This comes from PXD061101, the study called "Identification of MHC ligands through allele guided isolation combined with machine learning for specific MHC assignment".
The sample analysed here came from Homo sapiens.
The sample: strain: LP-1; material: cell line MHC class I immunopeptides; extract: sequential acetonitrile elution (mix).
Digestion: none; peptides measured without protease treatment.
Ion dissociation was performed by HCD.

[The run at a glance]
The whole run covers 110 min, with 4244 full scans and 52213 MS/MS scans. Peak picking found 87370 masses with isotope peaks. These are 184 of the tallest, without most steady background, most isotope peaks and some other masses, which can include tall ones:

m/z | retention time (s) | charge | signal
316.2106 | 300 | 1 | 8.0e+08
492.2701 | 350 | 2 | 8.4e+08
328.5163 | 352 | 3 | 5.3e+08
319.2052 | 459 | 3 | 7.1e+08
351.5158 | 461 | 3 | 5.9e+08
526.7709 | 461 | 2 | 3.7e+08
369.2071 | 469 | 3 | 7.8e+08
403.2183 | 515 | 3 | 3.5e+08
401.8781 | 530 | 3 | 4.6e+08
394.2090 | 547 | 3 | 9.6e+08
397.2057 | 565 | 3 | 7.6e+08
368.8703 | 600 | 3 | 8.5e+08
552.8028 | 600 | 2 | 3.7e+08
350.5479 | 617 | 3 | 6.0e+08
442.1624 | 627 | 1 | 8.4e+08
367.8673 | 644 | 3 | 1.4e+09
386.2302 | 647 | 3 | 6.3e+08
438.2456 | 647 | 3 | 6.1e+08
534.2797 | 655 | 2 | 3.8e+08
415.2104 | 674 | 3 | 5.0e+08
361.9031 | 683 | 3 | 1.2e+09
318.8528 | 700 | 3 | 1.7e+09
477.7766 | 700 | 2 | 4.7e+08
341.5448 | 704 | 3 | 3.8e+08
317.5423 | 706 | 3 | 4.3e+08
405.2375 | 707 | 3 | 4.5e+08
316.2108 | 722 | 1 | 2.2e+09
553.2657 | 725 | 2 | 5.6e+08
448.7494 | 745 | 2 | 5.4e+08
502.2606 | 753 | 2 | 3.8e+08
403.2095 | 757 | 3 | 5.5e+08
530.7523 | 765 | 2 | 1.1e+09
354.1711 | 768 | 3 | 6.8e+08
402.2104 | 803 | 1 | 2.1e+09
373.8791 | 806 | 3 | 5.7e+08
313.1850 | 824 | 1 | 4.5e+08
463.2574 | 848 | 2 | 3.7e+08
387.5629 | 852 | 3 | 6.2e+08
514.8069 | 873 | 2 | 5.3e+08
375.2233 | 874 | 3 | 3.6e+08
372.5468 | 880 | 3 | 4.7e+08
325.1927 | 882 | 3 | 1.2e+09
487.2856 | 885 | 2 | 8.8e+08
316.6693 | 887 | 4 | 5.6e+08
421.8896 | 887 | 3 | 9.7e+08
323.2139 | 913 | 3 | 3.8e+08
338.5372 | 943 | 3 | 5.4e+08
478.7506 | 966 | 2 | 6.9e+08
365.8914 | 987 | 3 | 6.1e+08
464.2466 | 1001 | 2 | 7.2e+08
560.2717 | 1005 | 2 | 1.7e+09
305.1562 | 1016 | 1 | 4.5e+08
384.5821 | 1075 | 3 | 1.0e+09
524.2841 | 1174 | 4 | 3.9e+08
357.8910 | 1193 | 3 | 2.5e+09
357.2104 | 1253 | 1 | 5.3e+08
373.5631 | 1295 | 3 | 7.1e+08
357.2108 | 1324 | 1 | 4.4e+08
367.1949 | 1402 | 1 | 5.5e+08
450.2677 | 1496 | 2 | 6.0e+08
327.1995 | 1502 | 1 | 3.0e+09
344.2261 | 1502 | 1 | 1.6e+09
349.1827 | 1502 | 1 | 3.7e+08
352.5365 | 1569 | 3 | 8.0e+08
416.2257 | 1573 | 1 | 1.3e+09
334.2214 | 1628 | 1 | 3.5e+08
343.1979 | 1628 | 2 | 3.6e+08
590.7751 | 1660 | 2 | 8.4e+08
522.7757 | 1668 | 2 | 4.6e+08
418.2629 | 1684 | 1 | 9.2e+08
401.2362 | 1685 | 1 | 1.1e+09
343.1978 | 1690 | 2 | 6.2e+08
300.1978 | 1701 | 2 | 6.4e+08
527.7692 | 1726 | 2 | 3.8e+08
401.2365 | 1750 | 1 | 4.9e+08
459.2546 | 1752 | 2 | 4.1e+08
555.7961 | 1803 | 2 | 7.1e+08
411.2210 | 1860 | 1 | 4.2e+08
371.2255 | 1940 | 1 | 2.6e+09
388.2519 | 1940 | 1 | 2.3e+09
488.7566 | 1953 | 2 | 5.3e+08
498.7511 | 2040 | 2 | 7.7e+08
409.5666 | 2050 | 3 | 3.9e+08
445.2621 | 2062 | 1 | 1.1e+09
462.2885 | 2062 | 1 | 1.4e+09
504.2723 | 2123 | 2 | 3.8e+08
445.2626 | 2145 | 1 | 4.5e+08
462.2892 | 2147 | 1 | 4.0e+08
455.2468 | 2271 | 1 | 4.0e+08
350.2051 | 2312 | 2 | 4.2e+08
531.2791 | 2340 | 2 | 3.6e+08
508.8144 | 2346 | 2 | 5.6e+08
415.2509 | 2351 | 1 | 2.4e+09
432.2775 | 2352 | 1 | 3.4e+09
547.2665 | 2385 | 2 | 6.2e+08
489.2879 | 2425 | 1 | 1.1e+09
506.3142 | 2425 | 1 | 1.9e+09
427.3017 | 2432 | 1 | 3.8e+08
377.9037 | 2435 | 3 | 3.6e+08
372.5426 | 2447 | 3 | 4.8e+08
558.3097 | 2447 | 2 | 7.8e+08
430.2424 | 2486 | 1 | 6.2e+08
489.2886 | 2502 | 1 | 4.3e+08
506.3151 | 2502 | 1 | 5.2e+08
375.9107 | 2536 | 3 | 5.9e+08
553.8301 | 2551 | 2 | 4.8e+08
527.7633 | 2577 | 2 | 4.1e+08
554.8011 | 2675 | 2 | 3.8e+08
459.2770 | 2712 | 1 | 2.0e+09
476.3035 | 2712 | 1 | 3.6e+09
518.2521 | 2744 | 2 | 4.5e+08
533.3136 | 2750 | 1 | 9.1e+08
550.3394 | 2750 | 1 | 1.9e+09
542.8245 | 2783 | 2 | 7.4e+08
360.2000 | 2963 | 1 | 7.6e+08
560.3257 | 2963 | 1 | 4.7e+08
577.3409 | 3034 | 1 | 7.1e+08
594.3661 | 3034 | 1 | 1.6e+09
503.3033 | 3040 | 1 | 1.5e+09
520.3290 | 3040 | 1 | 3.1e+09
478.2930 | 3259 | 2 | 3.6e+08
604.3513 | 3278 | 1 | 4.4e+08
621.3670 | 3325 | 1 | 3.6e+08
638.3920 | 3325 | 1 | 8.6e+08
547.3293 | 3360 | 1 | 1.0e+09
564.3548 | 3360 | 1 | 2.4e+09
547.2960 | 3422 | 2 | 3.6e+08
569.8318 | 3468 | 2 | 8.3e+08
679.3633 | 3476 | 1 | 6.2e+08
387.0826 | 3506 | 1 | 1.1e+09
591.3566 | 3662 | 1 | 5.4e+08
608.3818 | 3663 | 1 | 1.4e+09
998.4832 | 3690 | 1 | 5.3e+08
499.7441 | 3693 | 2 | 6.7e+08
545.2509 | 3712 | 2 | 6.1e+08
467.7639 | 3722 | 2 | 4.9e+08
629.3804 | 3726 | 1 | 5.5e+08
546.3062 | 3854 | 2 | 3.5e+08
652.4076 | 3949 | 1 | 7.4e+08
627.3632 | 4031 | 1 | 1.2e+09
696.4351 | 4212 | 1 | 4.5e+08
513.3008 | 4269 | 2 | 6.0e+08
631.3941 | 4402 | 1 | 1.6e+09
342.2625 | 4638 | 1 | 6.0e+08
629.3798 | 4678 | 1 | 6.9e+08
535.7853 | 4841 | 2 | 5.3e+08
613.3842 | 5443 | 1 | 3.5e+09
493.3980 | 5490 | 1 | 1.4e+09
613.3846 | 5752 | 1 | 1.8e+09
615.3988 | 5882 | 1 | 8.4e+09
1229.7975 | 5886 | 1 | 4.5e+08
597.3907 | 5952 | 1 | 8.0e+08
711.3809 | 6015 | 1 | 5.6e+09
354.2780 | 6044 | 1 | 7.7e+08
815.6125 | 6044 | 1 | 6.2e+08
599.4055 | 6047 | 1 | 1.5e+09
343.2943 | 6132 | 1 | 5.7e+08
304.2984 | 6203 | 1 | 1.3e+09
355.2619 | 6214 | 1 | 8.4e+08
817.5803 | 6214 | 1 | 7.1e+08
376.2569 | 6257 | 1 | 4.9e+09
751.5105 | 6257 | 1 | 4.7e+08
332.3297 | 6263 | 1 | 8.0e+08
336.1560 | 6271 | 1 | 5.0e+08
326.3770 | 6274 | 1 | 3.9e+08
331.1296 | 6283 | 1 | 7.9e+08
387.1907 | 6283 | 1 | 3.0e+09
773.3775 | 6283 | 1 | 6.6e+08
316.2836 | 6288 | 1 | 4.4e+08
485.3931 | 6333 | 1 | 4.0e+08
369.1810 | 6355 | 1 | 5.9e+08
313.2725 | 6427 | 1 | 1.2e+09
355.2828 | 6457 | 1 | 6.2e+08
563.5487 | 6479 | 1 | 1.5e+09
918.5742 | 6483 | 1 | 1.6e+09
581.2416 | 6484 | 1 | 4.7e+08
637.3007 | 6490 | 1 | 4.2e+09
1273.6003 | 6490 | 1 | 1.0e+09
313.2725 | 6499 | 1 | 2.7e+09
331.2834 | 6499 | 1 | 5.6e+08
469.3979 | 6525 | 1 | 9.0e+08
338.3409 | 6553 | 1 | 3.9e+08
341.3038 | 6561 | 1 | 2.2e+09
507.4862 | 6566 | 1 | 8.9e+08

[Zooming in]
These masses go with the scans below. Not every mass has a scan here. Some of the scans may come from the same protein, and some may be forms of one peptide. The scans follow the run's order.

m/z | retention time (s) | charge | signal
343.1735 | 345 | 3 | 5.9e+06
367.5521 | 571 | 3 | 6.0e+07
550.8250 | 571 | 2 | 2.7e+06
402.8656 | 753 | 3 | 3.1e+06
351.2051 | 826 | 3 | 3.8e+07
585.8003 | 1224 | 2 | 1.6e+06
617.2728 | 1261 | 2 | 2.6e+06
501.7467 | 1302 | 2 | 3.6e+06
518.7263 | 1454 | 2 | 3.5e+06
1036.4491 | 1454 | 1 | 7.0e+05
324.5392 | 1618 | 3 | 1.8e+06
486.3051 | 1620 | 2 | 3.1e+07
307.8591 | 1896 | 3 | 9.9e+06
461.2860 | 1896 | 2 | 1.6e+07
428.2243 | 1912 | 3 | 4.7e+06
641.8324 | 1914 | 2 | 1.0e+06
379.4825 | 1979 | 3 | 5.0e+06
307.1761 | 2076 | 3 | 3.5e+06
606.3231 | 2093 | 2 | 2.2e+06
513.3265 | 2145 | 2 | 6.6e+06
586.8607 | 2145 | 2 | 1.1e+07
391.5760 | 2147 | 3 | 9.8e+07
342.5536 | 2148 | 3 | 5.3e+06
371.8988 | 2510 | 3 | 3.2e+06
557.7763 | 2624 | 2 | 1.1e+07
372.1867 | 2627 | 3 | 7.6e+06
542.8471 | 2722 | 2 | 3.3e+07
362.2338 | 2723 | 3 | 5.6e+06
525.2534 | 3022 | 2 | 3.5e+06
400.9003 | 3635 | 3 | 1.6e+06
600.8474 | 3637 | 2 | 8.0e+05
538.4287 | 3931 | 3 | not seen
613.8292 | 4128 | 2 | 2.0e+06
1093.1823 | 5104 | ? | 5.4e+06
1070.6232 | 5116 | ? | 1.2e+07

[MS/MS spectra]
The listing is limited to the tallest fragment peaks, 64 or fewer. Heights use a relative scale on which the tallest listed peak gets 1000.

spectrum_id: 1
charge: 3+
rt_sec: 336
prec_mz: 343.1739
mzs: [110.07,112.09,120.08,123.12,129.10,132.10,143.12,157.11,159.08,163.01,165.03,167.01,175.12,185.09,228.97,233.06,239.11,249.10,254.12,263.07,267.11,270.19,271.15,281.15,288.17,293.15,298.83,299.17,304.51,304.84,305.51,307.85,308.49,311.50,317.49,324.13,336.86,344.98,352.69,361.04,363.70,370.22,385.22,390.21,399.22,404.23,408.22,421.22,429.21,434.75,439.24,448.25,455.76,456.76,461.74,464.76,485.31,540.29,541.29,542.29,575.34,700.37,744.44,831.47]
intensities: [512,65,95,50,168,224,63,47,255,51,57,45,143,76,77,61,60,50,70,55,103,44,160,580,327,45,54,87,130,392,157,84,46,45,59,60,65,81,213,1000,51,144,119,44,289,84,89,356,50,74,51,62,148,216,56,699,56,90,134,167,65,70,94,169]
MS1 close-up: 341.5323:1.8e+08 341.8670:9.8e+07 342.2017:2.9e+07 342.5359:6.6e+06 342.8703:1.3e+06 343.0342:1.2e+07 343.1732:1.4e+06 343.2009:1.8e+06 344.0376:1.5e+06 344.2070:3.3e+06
Interpretation: no confident match

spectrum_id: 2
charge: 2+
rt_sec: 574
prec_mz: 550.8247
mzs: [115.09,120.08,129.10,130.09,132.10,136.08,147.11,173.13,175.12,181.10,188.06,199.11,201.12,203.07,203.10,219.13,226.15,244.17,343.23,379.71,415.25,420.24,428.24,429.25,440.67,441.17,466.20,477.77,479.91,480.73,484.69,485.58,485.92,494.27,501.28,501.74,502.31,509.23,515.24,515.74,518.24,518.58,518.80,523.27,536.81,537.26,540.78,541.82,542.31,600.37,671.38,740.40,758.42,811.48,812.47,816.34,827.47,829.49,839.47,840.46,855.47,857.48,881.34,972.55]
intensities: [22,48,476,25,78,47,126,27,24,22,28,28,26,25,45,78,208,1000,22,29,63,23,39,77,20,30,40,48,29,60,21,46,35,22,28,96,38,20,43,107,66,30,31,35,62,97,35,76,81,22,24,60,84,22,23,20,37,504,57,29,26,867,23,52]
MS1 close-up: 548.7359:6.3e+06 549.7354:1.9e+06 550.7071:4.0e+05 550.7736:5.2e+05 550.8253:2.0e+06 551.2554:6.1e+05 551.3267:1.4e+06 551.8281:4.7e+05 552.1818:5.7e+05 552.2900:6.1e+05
Interpretation: KTRDGLSVPK
Confidence in the match: 99%
Peak assignments:
* 147.11 = y1
* 244.17 = y2
* 343.23 = y3
* 600.37 = y6
* 972.55 = y9
* 501.28 = b4
* 671.38 = b6
* 758.42 = b7
* 379.71 = b7(2+)
* 857.48 = b8
* 429.25 = b8(2+)
* 477.77 = b9(2+)
* 129.10 = y1-H2O
* 130.09 = y1-NH3
* 226.15 = y2-H2O
* 740.40 = b7-H2O
* 839.47 = b8-H2O
* 840.46 = b8-NH3
* 420.24 = b8-H2O(2+)
* 829.49 = a8
* 541.82 = precursor-H2O(2+)
* 542.31 = precursor-NH3(2+)
* 173.13 = int. LS-CO
* 201.12 = int. LS

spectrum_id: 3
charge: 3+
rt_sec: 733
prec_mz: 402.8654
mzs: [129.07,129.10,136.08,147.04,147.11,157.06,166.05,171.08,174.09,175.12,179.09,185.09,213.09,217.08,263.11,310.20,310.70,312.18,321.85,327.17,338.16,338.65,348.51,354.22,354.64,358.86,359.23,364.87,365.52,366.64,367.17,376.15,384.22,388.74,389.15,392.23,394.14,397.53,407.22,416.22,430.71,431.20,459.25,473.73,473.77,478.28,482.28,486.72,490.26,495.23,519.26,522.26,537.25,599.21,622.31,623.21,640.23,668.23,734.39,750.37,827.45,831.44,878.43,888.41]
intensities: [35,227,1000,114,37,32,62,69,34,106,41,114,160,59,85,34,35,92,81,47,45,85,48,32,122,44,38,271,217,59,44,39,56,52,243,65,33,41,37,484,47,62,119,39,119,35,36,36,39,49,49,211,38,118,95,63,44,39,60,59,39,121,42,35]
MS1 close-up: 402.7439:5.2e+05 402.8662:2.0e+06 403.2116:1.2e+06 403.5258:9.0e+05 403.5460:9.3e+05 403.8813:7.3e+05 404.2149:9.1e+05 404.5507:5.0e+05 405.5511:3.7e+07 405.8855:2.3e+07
Interpretation: YPDPSKQKPM[+15.9949]
Confidence in the match: 99%
Peak assignments:
* 166.05 = y1
* 263.11 = y2
* 519.26 = y4
* 734.39 = y6
* 831.44 = y7
* 416.22 = y7(2+)
* 473.73 = y8(2+)
* 522.26 = y9(2+)
* 348.51 = y9(3+)
* 376.15 = b3
* 384.22 = y7-CH4SO(2+)
* 407.22 = y7-H2O(2+)
* 490.26 = y9-CH4SO(2+)
* 136.08 = immonium Y

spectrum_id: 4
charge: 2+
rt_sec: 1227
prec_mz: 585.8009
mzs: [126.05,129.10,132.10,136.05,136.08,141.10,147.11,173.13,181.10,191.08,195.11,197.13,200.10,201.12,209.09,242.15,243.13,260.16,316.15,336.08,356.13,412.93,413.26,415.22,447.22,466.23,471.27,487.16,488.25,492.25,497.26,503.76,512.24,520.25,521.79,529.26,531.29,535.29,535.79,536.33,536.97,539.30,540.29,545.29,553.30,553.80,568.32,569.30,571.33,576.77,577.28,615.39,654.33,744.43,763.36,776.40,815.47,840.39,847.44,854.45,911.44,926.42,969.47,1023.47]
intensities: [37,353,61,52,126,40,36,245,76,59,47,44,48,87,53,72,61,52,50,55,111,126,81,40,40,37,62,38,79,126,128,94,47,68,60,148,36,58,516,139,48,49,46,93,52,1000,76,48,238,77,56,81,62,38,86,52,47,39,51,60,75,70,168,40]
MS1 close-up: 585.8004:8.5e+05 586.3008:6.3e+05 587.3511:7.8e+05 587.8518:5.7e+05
Interpretation: [-17.0265]-QPM[+15.9949]AERKAQL
Confidence in the match: 90%
Peak assignments:
* 132.10 = y1
* 260.16 = y2
* 615.39 = y5
* 744.43 = y6
* 815.47 = y7
* 209.09 = b2
* 356.13 = b3
* 840.39 = b7
* 911.44 = b8
* 520.25 = b9(2+)
* 242.15 = y2-H2O
* 243.13 = y2-NH3
* 191.08 = b2-H2O
* 776.40 = b7-CH4SO
* 847.44 = b8-CH4SO
* 447.22 = b8-H2O(2+)
* 181.10 = a2
* 553.80 = precursor-CH4SO(2+)
* 577.28 = precursor-NH3(2+)

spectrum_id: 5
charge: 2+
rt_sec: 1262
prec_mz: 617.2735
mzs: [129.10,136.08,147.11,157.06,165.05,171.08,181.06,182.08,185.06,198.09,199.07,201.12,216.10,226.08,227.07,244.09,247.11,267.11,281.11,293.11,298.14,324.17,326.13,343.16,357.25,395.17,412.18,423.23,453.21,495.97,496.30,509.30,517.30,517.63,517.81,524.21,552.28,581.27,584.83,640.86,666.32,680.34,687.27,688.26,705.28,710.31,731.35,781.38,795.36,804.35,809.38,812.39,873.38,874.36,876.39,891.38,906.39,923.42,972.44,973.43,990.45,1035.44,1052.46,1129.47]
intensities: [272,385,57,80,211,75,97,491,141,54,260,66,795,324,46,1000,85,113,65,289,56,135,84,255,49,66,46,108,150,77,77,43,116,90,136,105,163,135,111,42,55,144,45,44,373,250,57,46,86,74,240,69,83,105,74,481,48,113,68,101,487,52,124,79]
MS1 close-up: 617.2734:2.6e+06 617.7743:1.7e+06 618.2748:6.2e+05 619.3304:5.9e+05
Interpretation: NEVSVHEQEY
Confidence in the match: 99%
Peak assignments:
* 182.08 = y1
* 705.28 = y5
* 804.35 = y6
* 891.38 = y7
* 990.45 = y8
* 244.09 = b2
* 343.16 = b3
* 666.32 = b6
* 795.36 = b7
* 923.42 = b8
* 1052.46 = b9
* 293.11 = y2-H2O
* 687.27 = y5-H2O
* 688.26 = y5-NH3
* 873.38 = y7-H2O
* 874.36 = y7-NH3
* 972.44 = y8-H2O
* 973.43 = y8-NH3
* 226.08 = b2-H2O
* 227.07 = b2-NH3
* 326.13 = b3-NH3
* 412.18 = b4-H2O
* 906.39 = b8-NH3
* 453.21 = b8-H2O(2+)
* 1035.44 = b9-NH3
* 216.10 = a2
* 267.11 = int. HE
* 324.17 = int. SVH
* 395.17 = int. HEQ
* 423.23 = int. VSVH
* 524.21 = int. HEQE
* 136.08 = immonium Y

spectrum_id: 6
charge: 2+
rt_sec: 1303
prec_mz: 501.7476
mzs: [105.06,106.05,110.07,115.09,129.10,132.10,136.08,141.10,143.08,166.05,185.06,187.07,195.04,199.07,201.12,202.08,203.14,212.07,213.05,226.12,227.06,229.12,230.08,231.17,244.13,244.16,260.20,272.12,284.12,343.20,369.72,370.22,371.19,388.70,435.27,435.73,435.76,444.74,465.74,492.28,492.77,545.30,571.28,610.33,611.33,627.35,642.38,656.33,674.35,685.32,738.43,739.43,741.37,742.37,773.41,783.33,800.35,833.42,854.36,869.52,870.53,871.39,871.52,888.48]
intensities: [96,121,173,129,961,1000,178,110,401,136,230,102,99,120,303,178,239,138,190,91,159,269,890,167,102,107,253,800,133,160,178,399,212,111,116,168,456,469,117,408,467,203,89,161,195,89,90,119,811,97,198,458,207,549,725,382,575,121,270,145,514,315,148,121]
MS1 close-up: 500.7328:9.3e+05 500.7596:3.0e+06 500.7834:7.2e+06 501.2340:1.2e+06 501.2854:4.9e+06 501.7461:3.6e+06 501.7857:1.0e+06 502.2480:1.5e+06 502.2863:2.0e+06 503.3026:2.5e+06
Interpretation: DNVERADAL
Confidence in the match: 99%
Peak assignments:
* 132.10 = y1
* 203.14 = y2
* 545.30 = y5
* 674.35 = y6
* 773.41 = y7
* 230.08 = b2
* 685.32 = b6
* 800.35 = b7
* 871.39 = b8
* 371.19 = y4-H2O
* 656.33 = y6-H2O
* 212.07 = b2-H2O
* 213.05 = b2-NH3
* 783.33 = b7-NH3
* 854.36 = b8-NH3
* 202.08 = a2

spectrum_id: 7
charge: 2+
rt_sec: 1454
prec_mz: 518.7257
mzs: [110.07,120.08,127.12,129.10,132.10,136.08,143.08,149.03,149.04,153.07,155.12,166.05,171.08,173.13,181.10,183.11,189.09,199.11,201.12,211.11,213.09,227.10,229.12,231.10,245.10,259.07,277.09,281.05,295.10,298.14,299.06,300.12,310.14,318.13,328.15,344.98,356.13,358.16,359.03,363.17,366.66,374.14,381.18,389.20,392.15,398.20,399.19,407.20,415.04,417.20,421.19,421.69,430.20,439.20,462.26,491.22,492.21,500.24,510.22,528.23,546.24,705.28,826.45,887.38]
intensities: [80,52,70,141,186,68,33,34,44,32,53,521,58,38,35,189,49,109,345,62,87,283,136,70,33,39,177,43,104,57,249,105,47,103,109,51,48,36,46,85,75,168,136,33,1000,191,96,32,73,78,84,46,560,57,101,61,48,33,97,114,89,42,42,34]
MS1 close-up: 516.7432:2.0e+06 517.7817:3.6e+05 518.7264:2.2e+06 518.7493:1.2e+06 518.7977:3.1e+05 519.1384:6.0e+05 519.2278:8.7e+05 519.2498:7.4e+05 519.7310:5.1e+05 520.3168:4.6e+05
Interpretation: EVSTEVPEM[+15.9949]
Confidence in the match: 90%
Peak assignments:
* 166.05 = y1
* 295.10 = y2
* 392.15 = y3
* 491.22 = y4
* 229.12 = b2
* 417.20 = b4
* 546.24 = b5
* 231.10 = y2-CH4SO
* 277.09 = y2-H2O
* 328.15 = y3-CH4SO
* 374.14 = y3-H2O
* 211.11 = b2-H2O
* 298.14 = b3-H2O
* 399.19 = b4-H2O
* 528.23 = b5-H2O
* 201.12 = a2
* 510.22 = precursor-NH3(2+)
* 171.08 = int. ST-H2O
* 189.09 = int. ST
* 199.11 = int. PE-CO
* 227.10 = int. PE
* 300.12 = int. STE-H2O
* 318.13 = int. STE

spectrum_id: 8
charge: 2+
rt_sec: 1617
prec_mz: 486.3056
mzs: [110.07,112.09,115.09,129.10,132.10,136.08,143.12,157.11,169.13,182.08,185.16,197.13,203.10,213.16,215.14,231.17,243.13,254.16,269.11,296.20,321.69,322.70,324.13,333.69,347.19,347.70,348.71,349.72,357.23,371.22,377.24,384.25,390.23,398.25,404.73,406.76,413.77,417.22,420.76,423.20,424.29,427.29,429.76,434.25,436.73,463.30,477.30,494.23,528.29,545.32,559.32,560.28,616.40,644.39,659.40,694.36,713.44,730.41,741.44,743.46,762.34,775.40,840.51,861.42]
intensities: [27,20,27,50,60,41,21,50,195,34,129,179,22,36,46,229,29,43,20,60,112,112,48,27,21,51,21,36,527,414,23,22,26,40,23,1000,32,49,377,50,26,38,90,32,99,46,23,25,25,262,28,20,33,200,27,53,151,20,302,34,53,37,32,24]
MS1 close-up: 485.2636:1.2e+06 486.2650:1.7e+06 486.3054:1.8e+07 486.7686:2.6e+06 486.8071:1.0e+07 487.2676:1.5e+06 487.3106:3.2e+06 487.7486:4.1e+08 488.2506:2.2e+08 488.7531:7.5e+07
Interpretation: RPYKPVVL
Confidence in the match: 99%
Peak assignments:
* 132.10 = y1
* 231.17 = y2
* 427.29 = y4
* 254.16 = b2
* 417.22 = b3
* 545.32 = b4
* 321.69 = b5(2+)
* 741.44 = b6
* 371.22 = b6(2+)
* 840.51 = b7
* 420.76 = b7(2+)
* 213.16 = y2-H2O
* 528.29 = b4-NH3
* 713.44 = a6
* 477.30 = precursor-H2O(2+)
* 296.20 = int. PVV
* 424.29 = int. KPVV
* 112.09 = immonium R-NH3
* 136.08 = immonium Y

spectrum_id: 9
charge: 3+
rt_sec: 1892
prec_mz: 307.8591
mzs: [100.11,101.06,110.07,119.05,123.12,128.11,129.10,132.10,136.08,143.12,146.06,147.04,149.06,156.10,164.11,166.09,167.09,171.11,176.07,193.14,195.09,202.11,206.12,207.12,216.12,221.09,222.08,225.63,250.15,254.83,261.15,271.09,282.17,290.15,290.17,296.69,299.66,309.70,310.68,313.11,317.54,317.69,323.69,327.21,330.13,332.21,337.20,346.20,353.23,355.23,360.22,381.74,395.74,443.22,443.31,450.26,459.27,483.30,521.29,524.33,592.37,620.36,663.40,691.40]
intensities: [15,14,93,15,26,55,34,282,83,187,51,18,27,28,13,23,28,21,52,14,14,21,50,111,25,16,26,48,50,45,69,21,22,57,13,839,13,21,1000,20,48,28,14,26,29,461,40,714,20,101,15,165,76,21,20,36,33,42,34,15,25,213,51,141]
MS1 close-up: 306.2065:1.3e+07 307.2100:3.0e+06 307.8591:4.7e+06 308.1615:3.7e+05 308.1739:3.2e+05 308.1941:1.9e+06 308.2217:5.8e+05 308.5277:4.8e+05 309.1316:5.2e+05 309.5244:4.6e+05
Interpretation: GIRVGHAVL
Confidence in the match: 99%
Peak assignments:
* 132.10 = y1
* 171.11 = b2
* 327.21 = b3
* 164.11 = b3(2+)
* 483.30 = b5
* 620.36 = b6
* 310.68 = b6(2+)
* 691.40 = b7
* 346.20 = b7(2+)
* 395.74 = b8(2+)
* 337.20 = b7-H2O(2+)
* 143.12 = a2
* 592.37 = a6
* 663.40 = a7
* 195.09 = int. GH
* 450.26 = int. RVGH
* 110.07 = immonium H

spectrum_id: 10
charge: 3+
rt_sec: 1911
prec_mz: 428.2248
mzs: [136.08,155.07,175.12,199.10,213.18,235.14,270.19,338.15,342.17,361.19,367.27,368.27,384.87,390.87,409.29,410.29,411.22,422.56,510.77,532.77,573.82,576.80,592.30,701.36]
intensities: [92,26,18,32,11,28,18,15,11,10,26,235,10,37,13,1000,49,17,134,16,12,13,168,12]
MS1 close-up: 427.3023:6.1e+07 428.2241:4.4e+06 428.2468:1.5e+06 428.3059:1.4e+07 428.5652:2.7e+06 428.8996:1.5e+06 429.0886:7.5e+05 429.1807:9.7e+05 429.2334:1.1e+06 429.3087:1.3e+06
Interpretation: VYYRVYYTR
Confidence in the match: 99%
Peak assignments:
* 175.12 = y1
* 701.36 = y5
* 510.77 = y7(2+)
* 592.30 = y8(2+)
* 235.14 = a2
* 136.08 = immonium Y

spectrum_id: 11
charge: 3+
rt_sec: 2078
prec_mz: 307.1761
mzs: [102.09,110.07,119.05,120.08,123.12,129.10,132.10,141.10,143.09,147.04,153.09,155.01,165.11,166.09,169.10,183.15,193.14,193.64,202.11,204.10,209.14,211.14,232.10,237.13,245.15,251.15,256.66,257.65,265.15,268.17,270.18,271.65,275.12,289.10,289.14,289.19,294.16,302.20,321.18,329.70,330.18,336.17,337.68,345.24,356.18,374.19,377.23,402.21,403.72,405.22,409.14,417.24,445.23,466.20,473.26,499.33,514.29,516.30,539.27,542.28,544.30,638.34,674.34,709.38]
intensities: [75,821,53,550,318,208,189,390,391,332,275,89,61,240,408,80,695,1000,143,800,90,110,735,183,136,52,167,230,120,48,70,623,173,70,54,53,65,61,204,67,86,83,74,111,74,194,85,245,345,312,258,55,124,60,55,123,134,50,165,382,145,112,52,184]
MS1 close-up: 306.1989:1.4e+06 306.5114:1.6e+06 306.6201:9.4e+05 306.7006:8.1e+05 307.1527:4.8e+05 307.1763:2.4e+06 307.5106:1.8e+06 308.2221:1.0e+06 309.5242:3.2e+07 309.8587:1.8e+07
Interpretation: LPAVHHVF
Confidence in the match: 99%
Peak assignments:
* 166.09 = y1
* 265.15 = y2
* 402.21 = y3
* 539.27 = y4
* 638.34 = y5
* 709.38 = y6
* 403.72 = y7(2+)
* 211.14 = b2
* 183.15 = a2
* 268.17 = int. PAV
* 374.19 = int. VHH
* 405.22 = int. PAVH
* 445.23 = int. AVHH
* 473.26 = int. VHHV
* 542.28 = int. PAVHH
* 110.07 = immonium H
* 120.08 = immonium F

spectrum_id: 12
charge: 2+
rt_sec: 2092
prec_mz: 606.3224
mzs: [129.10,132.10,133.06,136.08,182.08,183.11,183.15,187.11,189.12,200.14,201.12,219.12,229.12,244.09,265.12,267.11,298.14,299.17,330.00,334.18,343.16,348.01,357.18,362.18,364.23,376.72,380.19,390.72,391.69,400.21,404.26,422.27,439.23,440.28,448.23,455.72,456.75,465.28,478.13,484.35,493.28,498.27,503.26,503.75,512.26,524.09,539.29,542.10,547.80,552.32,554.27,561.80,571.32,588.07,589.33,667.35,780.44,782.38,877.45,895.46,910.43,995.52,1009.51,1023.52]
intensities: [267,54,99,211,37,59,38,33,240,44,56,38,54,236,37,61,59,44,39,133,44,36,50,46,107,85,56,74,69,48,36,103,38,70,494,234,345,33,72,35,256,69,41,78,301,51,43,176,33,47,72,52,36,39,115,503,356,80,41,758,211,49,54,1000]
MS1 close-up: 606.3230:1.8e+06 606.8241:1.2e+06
Interpretation: LPRNADIDQVA
Confidence in the match: 95%
Peak assignments:
* 189.12 = y2
* 552.32 = b5
* 667.35 = b6
* 334.18 = b6(2+)
* 780.44 = b7
* 390.72 = b7(2+)
* 895.46 = b8
* 448.23 = b8(2+)
* 1023.52 = b9
* 512.26 = b9(2+)
* 561.80 = b10(2+)
* 299.17 = y3-H2O
* 877.45 = b8-H2O
* 439.23 = b8-H2O(2+)
* 503.26 = b9-H2O(2+)
* 503.75 = b9-NH3(2+)
* 183.15 = a2
* 995.52 = a9
* 201.12 = int. DI-CO
* 229.12 = int. DI
* 244.09 = int. DQ
* 343.16 = int. DQV
* 357.18 = int. IDQ
* 554.27 = int. PRNAD

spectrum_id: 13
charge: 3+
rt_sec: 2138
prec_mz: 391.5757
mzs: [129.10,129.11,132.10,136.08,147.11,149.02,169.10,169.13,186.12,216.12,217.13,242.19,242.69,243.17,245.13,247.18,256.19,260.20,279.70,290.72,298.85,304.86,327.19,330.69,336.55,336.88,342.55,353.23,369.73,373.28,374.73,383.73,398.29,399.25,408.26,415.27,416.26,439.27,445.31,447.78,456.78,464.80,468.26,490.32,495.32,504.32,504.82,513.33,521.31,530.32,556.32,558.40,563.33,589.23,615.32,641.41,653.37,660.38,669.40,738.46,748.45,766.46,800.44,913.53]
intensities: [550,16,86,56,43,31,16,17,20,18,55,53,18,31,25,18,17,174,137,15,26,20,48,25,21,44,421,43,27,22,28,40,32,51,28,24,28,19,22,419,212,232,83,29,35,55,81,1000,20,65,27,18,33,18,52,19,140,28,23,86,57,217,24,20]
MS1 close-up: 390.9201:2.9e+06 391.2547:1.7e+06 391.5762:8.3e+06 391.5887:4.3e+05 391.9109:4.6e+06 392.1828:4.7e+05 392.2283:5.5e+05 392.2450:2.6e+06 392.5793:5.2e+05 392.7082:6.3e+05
Interpretation: FPVRDGKIKL
Confidence in the match: 99%
Peak assignments:
* 132.10 = y1
* 260.20 = y2
* 373.28 = y3
* 558.40 = y5
* 279.70 = y5(2+)
* 415.27 = y7(2+)
* 464.80 = y8(2+)
* 513.33 = y9(2+)
* 342.55 = y9(3+)
* 245.13 = b2
* 615.32 = b5
* 800.44 = b7
* 913.53 = b8
* 521.31 = b9(2+)
* 242.19 = y2-H2O
* 243.17 = y2-NH3
* 504.32 = y9-H2O(2+)
* 504.82 = y9-NH3(2+)
* 217.13 = a2
* 353.23 = int. PVR
* 468.26 = int. PVRD
* 653.37 = int. PVRDGK

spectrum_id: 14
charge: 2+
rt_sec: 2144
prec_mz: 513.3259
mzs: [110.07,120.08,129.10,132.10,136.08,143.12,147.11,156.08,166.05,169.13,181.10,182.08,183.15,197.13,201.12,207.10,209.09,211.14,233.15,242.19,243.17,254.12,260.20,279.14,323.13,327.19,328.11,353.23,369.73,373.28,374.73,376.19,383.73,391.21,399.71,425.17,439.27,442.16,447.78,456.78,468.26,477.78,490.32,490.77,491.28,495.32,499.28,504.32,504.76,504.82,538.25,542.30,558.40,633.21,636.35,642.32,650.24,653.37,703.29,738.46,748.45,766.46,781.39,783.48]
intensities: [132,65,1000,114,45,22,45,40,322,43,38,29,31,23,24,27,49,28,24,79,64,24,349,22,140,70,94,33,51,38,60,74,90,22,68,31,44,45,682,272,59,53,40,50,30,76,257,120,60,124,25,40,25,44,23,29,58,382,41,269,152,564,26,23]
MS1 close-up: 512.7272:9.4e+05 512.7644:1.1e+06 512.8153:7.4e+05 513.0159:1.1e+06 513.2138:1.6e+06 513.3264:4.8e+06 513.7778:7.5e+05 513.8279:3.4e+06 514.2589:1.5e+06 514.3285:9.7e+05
Against scan 13, this peptide measures about 147.07 Da lighter. Shared peaks include scan 13's y1, y2, y3 and y5. Shifted by that mass, divided by the ion's charge: scan 13's b5 to 468.26 (b4 here), b7 to 653.37 (b6 here), b8 to 766.46 (b7 here), b9(2+) to 447.78 (b8(2+) here).
Interpretation: PVRDGKIKL
Confidence in the match: 99%
Peak assignments:
* 132.10 = y1
* 260.20 = y2
* 373.28 = y3
* 558.40 = y5
* 197.13 = b2
* 353.23 = b3
* 468.26 = b4
* 653.37 = b6
* 327.19 = b6(2+)
* 766.46 = b7
* 383.73 = b7(2+)
* 447.78 = b8(2+)
* 242.19 = y2-H2O
* 243.17 = y2-NH3
* 636.35 = b6-NH3
* 748.45 = b7-H2O
* 374.73 = b7-H2O(2+)
* 439.27 = b8-NH3(2+)
* 169.13 = a2
* 738.46 = a7
* 504.32 = precursor-H2O(2+)
* 504.82 = precursor-NH3(2+)

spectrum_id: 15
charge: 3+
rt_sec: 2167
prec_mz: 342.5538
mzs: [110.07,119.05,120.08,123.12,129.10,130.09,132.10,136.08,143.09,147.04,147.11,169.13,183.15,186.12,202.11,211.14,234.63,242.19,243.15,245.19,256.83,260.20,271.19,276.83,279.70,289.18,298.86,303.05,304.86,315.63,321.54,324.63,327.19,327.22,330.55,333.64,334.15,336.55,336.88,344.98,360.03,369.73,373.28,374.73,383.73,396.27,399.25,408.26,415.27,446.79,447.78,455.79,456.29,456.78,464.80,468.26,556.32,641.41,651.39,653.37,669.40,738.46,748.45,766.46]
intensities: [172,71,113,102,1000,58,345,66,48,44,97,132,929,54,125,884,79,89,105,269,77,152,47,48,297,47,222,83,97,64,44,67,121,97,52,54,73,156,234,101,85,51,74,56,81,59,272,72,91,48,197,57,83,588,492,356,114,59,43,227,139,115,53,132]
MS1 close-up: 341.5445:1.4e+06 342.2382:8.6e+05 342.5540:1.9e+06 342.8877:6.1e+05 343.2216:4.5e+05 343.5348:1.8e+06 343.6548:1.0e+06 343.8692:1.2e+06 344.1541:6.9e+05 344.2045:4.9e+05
The same neutral mass as scan 14, at another charge and at about the same time. The peaks in common include scan 14's b6, b6(2+), b7, b7(2+), b8(2+), y1, y2 and y3.
Interpretation: PVRDGKIKL
Confidence in the match: 99%
Peak assignments:
* 132.10 = y1
* 260.20 = y2
* 373.28 = y3
* 279.70 = y5(2+)
* 415.27 = y7(2+)
* 464.80 = y8(2+)
* 468.26 = b4
* 234.63 = b4(2+)
* 653.37 = b6
* 327.19 = b6(2+)
* 766.46 = b7
* 383.73 = b7(2+)
* 447.78 = b8(2+)
* 242.19 = y2-H2O
* 271.19 = y5-NH3(2+)
* 455.79 = y8-H2O(2+)
* 456.29 = y8-NH3(2+)
* 748.45 = b7-H2O
* 374.73 = b7-H2O(2+)
* 169.13 = a2
* 738.46 = a7
* 336.55 = precursor-H2O(3+)
* 336.88 = precursor-NH3(3+)

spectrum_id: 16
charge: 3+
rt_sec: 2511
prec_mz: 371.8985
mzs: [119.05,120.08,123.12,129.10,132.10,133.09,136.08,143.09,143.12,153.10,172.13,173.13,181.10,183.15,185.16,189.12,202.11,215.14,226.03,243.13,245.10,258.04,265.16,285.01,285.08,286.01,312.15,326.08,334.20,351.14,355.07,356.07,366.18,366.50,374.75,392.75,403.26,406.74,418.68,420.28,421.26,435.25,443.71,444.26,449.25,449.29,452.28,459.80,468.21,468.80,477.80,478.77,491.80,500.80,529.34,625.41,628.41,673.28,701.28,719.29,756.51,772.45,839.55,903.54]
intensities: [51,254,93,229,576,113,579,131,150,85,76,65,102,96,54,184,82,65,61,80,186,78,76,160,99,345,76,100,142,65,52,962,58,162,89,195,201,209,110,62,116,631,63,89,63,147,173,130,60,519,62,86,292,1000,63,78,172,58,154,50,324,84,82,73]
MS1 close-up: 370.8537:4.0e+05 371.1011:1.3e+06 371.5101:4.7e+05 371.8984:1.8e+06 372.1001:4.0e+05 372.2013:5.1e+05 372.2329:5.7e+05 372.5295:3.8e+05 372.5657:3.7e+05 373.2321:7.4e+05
Interpretation: LPM[+15.9949]KVRALGL
Confidence in the match: 99%
Peak assignments:
* 132.10 = y1
* 189.12 = y2
* 529.34 = y5
* 628.41 = y6
* 756.51 = y7
* 903.54 = y8
* 452.28 = y8(2+)
* 500.80 = y9(2+)
* 334.20 = y9(3+)
* 406.74 = b7(2+)
* 491.80 = b9(2+)
* 839.55 = y8-CH4SO
* 420.28 = y8-CH4SO(2+)
* 468.80 = y9-CH4SO(2+)
* 183.15 = a2

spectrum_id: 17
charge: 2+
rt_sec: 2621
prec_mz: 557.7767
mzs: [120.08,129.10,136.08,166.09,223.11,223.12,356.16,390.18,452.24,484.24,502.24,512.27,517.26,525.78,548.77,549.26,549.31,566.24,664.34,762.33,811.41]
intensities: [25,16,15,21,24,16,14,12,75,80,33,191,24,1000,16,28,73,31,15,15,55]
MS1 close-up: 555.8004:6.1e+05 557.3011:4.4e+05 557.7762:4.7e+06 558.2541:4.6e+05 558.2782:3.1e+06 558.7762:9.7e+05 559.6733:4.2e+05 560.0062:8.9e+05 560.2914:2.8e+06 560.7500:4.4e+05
Interpretation: M[+15.9949]RFDGRLGF
Confidence in the match: 99%
Peak assignments:
* 166.09 = y1
* 223.11 = y2
* 549.31 = y5
* 664.34 = y6
* 811.41 = y7
* 566.24 = b4
* 390.18 = b6(2+)
* 502.24 = b4-CH4SO
* 762.33 = b6-NH3
* 525.78 = precursor-CH4SO(2+)
* 548.77 = precursor-H2O(2+)
* 549.26 = precursor-NH3(2+)
* 120.08 = immonium F

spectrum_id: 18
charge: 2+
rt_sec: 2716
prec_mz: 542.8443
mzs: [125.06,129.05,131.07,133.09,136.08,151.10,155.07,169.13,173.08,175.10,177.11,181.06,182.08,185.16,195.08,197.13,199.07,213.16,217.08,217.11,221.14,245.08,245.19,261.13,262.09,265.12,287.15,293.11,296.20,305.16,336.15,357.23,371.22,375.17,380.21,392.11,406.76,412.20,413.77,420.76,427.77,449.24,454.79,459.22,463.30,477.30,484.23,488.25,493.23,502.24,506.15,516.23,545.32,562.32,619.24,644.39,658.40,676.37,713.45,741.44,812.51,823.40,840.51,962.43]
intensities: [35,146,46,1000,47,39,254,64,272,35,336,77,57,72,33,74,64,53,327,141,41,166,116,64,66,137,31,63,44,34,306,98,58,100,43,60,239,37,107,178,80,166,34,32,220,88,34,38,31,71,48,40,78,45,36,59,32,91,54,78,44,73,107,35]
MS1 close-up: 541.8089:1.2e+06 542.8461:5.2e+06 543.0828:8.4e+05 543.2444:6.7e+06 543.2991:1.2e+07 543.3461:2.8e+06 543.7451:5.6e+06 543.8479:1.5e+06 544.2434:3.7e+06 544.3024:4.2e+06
Relative to scan 8, the neutral mass is about 113.08 Da heavier. Shared peaks include that scan's b4, b6, b6(2+), b7 and b7(2+). Moved by the same mass: that scan's y1 to 245.19 (y2 here).
Interpretation: RPYKPVVLL
Confidence in the match: 85%
Peak assignments:
* 245.19 = y2
* 545.32 = b4
* 741.44 = b6
* 371.22 = b6(2+)
* 840.51 = b7
* 420.76 = b7(2+)
* 477.30 = b8(2+)
* 713.45 = a6
* 812.51 = a7
* 136.08 = immonium Y

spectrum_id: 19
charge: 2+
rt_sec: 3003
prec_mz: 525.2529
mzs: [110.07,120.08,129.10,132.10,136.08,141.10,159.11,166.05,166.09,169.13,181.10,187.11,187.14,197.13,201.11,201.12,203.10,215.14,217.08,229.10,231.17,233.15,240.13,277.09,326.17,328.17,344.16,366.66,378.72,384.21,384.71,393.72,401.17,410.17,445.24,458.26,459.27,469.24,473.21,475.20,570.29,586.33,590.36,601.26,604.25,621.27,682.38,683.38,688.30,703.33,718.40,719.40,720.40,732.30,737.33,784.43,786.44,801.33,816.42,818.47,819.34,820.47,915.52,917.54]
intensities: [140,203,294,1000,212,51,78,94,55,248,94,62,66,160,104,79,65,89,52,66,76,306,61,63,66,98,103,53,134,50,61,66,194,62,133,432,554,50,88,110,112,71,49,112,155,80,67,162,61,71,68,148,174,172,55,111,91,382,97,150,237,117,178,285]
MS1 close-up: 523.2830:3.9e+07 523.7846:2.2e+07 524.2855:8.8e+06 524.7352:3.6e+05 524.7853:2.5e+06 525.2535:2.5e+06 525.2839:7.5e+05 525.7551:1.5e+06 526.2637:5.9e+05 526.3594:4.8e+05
Interpretation: MPVM[+15.9949]EQSVL
Confidence in the match: 90%
Close rivals: M[+15.9949]PVMEQSVL - 10%
These differ only in where the modification sits.
Peak assignments (top candidate):
* 132.10 = y1
* 231.17 = y2
* 229.10 = b2
* 328.17 = b3
* 475.20 = b4
* 604.25 = b5
* 732.30 = b6
* 819.34 = b7
* 801.33 = b7-H2O
* 201.11 = a2
* 344.16 = int. PVM[+15.9949]
* 473.21 = int. PVM[+15.9949]E
* 601.26 = int. PVM[+15.9949]EQ
* 688.30 = int. PVM[+15.9949]EQS

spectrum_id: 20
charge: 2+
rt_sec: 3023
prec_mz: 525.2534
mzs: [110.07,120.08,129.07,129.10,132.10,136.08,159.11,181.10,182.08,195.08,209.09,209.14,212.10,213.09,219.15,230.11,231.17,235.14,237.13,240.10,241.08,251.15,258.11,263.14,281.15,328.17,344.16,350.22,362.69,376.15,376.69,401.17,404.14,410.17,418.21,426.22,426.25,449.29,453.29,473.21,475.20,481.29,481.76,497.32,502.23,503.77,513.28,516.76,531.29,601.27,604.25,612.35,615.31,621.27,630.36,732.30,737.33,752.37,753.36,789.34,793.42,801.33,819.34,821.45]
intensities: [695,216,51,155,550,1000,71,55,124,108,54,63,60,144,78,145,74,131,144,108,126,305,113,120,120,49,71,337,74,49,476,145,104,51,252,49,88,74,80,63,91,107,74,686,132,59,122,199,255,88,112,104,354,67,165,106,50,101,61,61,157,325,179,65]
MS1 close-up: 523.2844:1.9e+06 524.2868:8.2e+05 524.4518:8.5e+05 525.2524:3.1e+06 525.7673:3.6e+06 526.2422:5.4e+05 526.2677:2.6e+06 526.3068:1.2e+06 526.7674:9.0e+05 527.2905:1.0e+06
The same precursor as scan 19 and at about the same time. The peaks in common include that scan's b3, b4, b5, b6, b7, y1 and y2.
Interpretation: MPVM[+15.9949]EQSVL
Confidence in the match: 50%
Close rivals: M[+15.9949]PVMEQSVL - 40%
These differ only in where the modification sits.
Peak assignments (top candidate):
* 132.10 = y1
* 231.17 = y2
* 328.17 = b3
* 475.20 = b4
* 604.25 = b5
* 732.30 = b6
* 819.34 = b7
* 801.33 = b7-H2O

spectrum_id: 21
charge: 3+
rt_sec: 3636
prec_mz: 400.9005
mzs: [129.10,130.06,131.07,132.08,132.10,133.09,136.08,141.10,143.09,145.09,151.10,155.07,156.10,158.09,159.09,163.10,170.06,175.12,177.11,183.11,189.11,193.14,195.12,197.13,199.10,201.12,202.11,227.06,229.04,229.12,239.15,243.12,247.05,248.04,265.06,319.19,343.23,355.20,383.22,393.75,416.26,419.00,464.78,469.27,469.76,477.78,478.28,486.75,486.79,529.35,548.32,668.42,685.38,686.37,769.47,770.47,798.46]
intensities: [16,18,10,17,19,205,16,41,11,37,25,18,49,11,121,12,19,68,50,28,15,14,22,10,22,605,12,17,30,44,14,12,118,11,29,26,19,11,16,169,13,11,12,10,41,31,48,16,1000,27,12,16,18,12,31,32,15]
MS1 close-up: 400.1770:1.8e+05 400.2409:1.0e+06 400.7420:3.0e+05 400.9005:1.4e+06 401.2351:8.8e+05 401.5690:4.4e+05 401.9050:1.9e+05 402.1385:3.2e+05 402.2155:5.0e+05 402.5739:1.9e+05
Interpretation: DIWTRIQIR
Confidence in the match: 98%
Peak assignments:
* 175.12 = y1
* 416.26 = y3
* 529.35 = y4
* 343.23 = y5(2+)
* 393.75 = y6(2+)
* 486.79 = y7(2+)
* 229.12 = b2
* 158.09 = y1-NH3
* 668.42 = y5-NH3
* 769.47 = y6-NH3
* 477.78 = y7-H2O(2+)
* 478.28 = y7-NH3(2+)
* 201.12 = a2
* 159.09 = immonium W

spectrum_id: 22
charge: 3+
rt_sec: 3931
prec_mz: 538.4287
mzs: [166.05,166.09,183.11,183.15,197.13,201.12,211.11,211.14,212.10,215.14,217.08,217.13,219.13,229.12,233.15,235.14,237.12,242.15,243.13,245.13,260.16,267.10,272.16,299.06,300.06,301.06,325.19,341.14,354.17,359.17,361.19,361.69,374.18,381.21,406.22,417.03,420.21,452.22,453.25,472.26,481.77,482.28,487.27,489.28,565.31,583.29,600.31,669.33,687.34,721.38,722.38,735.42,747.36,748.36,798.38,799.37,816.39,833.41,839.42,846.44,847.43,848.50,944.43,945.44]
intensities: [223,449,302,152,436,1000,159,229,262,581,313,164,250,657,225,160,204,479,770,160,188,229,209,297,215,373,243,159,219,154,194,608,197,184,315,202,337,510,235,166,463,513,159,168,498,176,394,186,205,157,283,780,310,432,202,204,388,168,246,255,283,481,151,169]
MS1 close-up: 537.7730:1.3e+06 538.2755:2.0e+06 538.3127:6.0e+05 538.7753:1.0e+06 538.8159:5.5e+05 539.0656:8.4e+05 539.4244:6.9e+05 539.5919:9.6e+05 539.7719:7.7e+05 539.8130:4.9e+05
Interpretation: unknown

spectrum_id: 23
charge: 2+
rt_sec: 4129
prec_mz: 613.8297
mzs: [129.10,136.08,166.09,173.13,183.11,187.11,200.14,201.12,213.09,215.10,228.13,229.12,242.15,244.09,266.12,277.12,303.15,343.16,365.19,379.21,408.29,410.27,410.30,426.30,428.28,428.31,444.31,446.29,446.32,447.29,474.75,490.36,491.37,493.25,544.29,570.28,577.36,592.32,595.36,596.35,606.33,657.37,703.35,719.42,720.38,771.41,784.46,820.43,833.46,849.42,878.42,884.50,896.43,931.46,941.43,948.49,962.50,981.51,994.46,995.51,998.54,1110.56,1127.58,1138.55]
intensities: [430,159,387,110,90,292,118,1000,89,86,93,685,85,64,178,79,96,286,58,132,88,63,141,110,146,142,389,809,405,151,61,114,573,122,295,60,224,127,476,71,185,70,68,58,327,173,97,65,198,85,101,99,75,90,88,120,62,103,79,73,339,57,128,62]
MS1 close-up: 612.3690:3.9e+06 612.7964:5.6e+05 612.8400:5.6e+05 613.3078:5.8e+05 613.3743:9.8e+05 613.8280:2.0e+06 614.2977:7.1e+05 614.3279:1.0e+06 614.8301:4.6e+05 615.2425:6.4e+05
Interpretation: VENLNIHQIF
Confidence in the match: 99%
Peak assignments:
* 166.09 = y1
* 544.29 = y4
* 657.37 = y5
* 771.41 = y6
* 884.50 = y7
* 998.54 = y8
* 1127.58 = y9
* 229.12 = b2
* 343.16 = b3
* 820.43 = b7
* 948.49 = b8
* 474.75 = b8(2+)
* 981.51 = y8-NH3
* 1110.56 = y9-NH3
* 931.46 = b8-NH3
* 201.12 = a2
* 365.19 = int. NIH
* 379.21 = int. IHQ
* 493.25 = int. NIHQ

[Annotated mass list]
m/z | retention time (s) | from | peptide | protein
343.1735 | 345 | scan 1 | unlabelled | -
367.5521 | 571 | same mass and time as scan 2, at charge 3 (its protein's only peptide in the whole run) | KTRDGLSVPK | C1orf174 (rests on one peptide)
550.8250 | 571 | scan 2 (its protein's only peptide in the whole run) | KTRDGLSVPK | C1orf174 (rests on one peptide)
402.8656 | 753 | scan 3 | YPDPSKQKPM[+15.9949] | YARS1
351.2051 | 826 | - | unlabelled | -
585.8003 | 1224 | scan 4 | [-17.0265]-QPM[+15.9949]AERKAQL | MACF1
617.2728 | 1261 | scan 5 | NEVSVHEQEY | NEMP1
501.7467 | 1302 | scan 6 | DNVERADAL | JMJD6
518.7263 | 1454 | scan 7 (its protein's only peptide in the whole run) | EVSTEVPEM[+15.9949] | ZNF593 (rests on one peptide)
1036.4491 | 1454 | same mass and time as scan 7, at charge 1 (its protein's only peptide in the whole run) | EVSTEVPEM[+15.9949] | ZNF593 (rests on one peptide)
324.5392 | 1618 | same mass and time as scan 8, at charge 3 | RPYKPVVL | JMJD6
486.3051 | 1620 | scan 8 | RPYKPVVL | JMJD6
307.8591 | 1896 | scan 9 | GIRVGHAVL | TRAPPC4
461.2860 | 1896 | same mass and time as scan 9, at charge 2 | GIRVGHAVL | TRAPPC4
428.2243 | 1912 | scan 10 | VYYRVYYTR | ACBD3
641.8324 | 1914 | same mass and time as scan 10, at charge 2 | VYYRVYYTR | ACBD3
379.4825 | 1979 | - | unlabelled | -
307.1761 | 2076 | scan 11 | LPAVHHVF | HTT
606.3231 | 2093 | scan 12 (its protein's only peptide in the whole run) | LPRNADIDQVA | TGS1 (rests on one peptide)
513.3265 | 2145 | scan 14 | PVRDGKIKL | KDM5B
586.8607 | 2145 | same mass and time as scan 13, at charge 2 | FPVRDGKIKL | KDM5B
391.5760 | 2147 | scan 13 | FPVRDGKIKL | KDM5B
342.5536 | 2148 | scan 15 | PVRDGKIKL | KDM5B
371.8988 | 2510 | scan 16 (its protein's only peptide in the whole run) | LPM[+15.9949]KVRALGL | MRPL4 (rests on one peptide)
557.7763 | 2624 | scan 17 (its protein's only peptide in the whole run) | M[+15.9949]RFDGRLGF | NUDT16 (rests on one peptide)
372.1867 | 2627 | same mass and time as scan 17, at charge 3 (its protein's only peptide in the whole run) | M[+15.9949]RFDGRLGF | NUDT16 (rests on one peptide)
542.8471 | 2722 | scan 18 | RPYKPVVLL | JMJD6
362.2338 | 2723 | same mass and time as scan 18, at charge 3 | RPYKPVVLL | JMJD6
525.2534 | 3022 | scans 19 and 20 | MPVM[+15.9949]EQSVL (site uncertain) | KDM5B
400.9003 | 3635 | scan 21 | DIWTRIQIR | NEMP1
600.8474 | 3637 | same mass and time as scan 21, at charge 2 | DIWTRIQIR | NEMP1
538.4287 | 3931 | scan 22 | unlabelled | -
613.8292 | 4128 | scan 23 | VENLNIHQIF | MACF1
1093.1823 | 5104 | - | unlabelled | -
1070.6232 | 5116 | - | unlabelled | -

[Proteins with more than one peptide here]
- Scans 4 and 23: 2 peptides of Microtubule-actin cross-linking factor 1, isoforms 1/2/3/4/5 (MACF1, Q9UPN3). These scans cover residues 2543-2552 and 3536-3545 of its 7388 residues.
- Scans 5 and 21: 2 peptides of Nuclear envelope integral membrane protein 1 (NEMP1, O14524). These scans cover residues 78-86 and 399-408 of its 444 residues.
- Scans 6, 8 and 18: 3 peptides of Bifunctional arginine demethylase and lysyl-hydroxylase JMJD6 (JMJD6, Q6NYC1). These scans cover residues 44-52 and 65-73 of its 403 residues.
- Scans 13, 14, 15, 19 and 20: 3 peptides of Lysine-specific demethylase 5B (KDM5B, Q9UGL1). These scans cover residues 438-447 and 464-472 of its 1544 residues.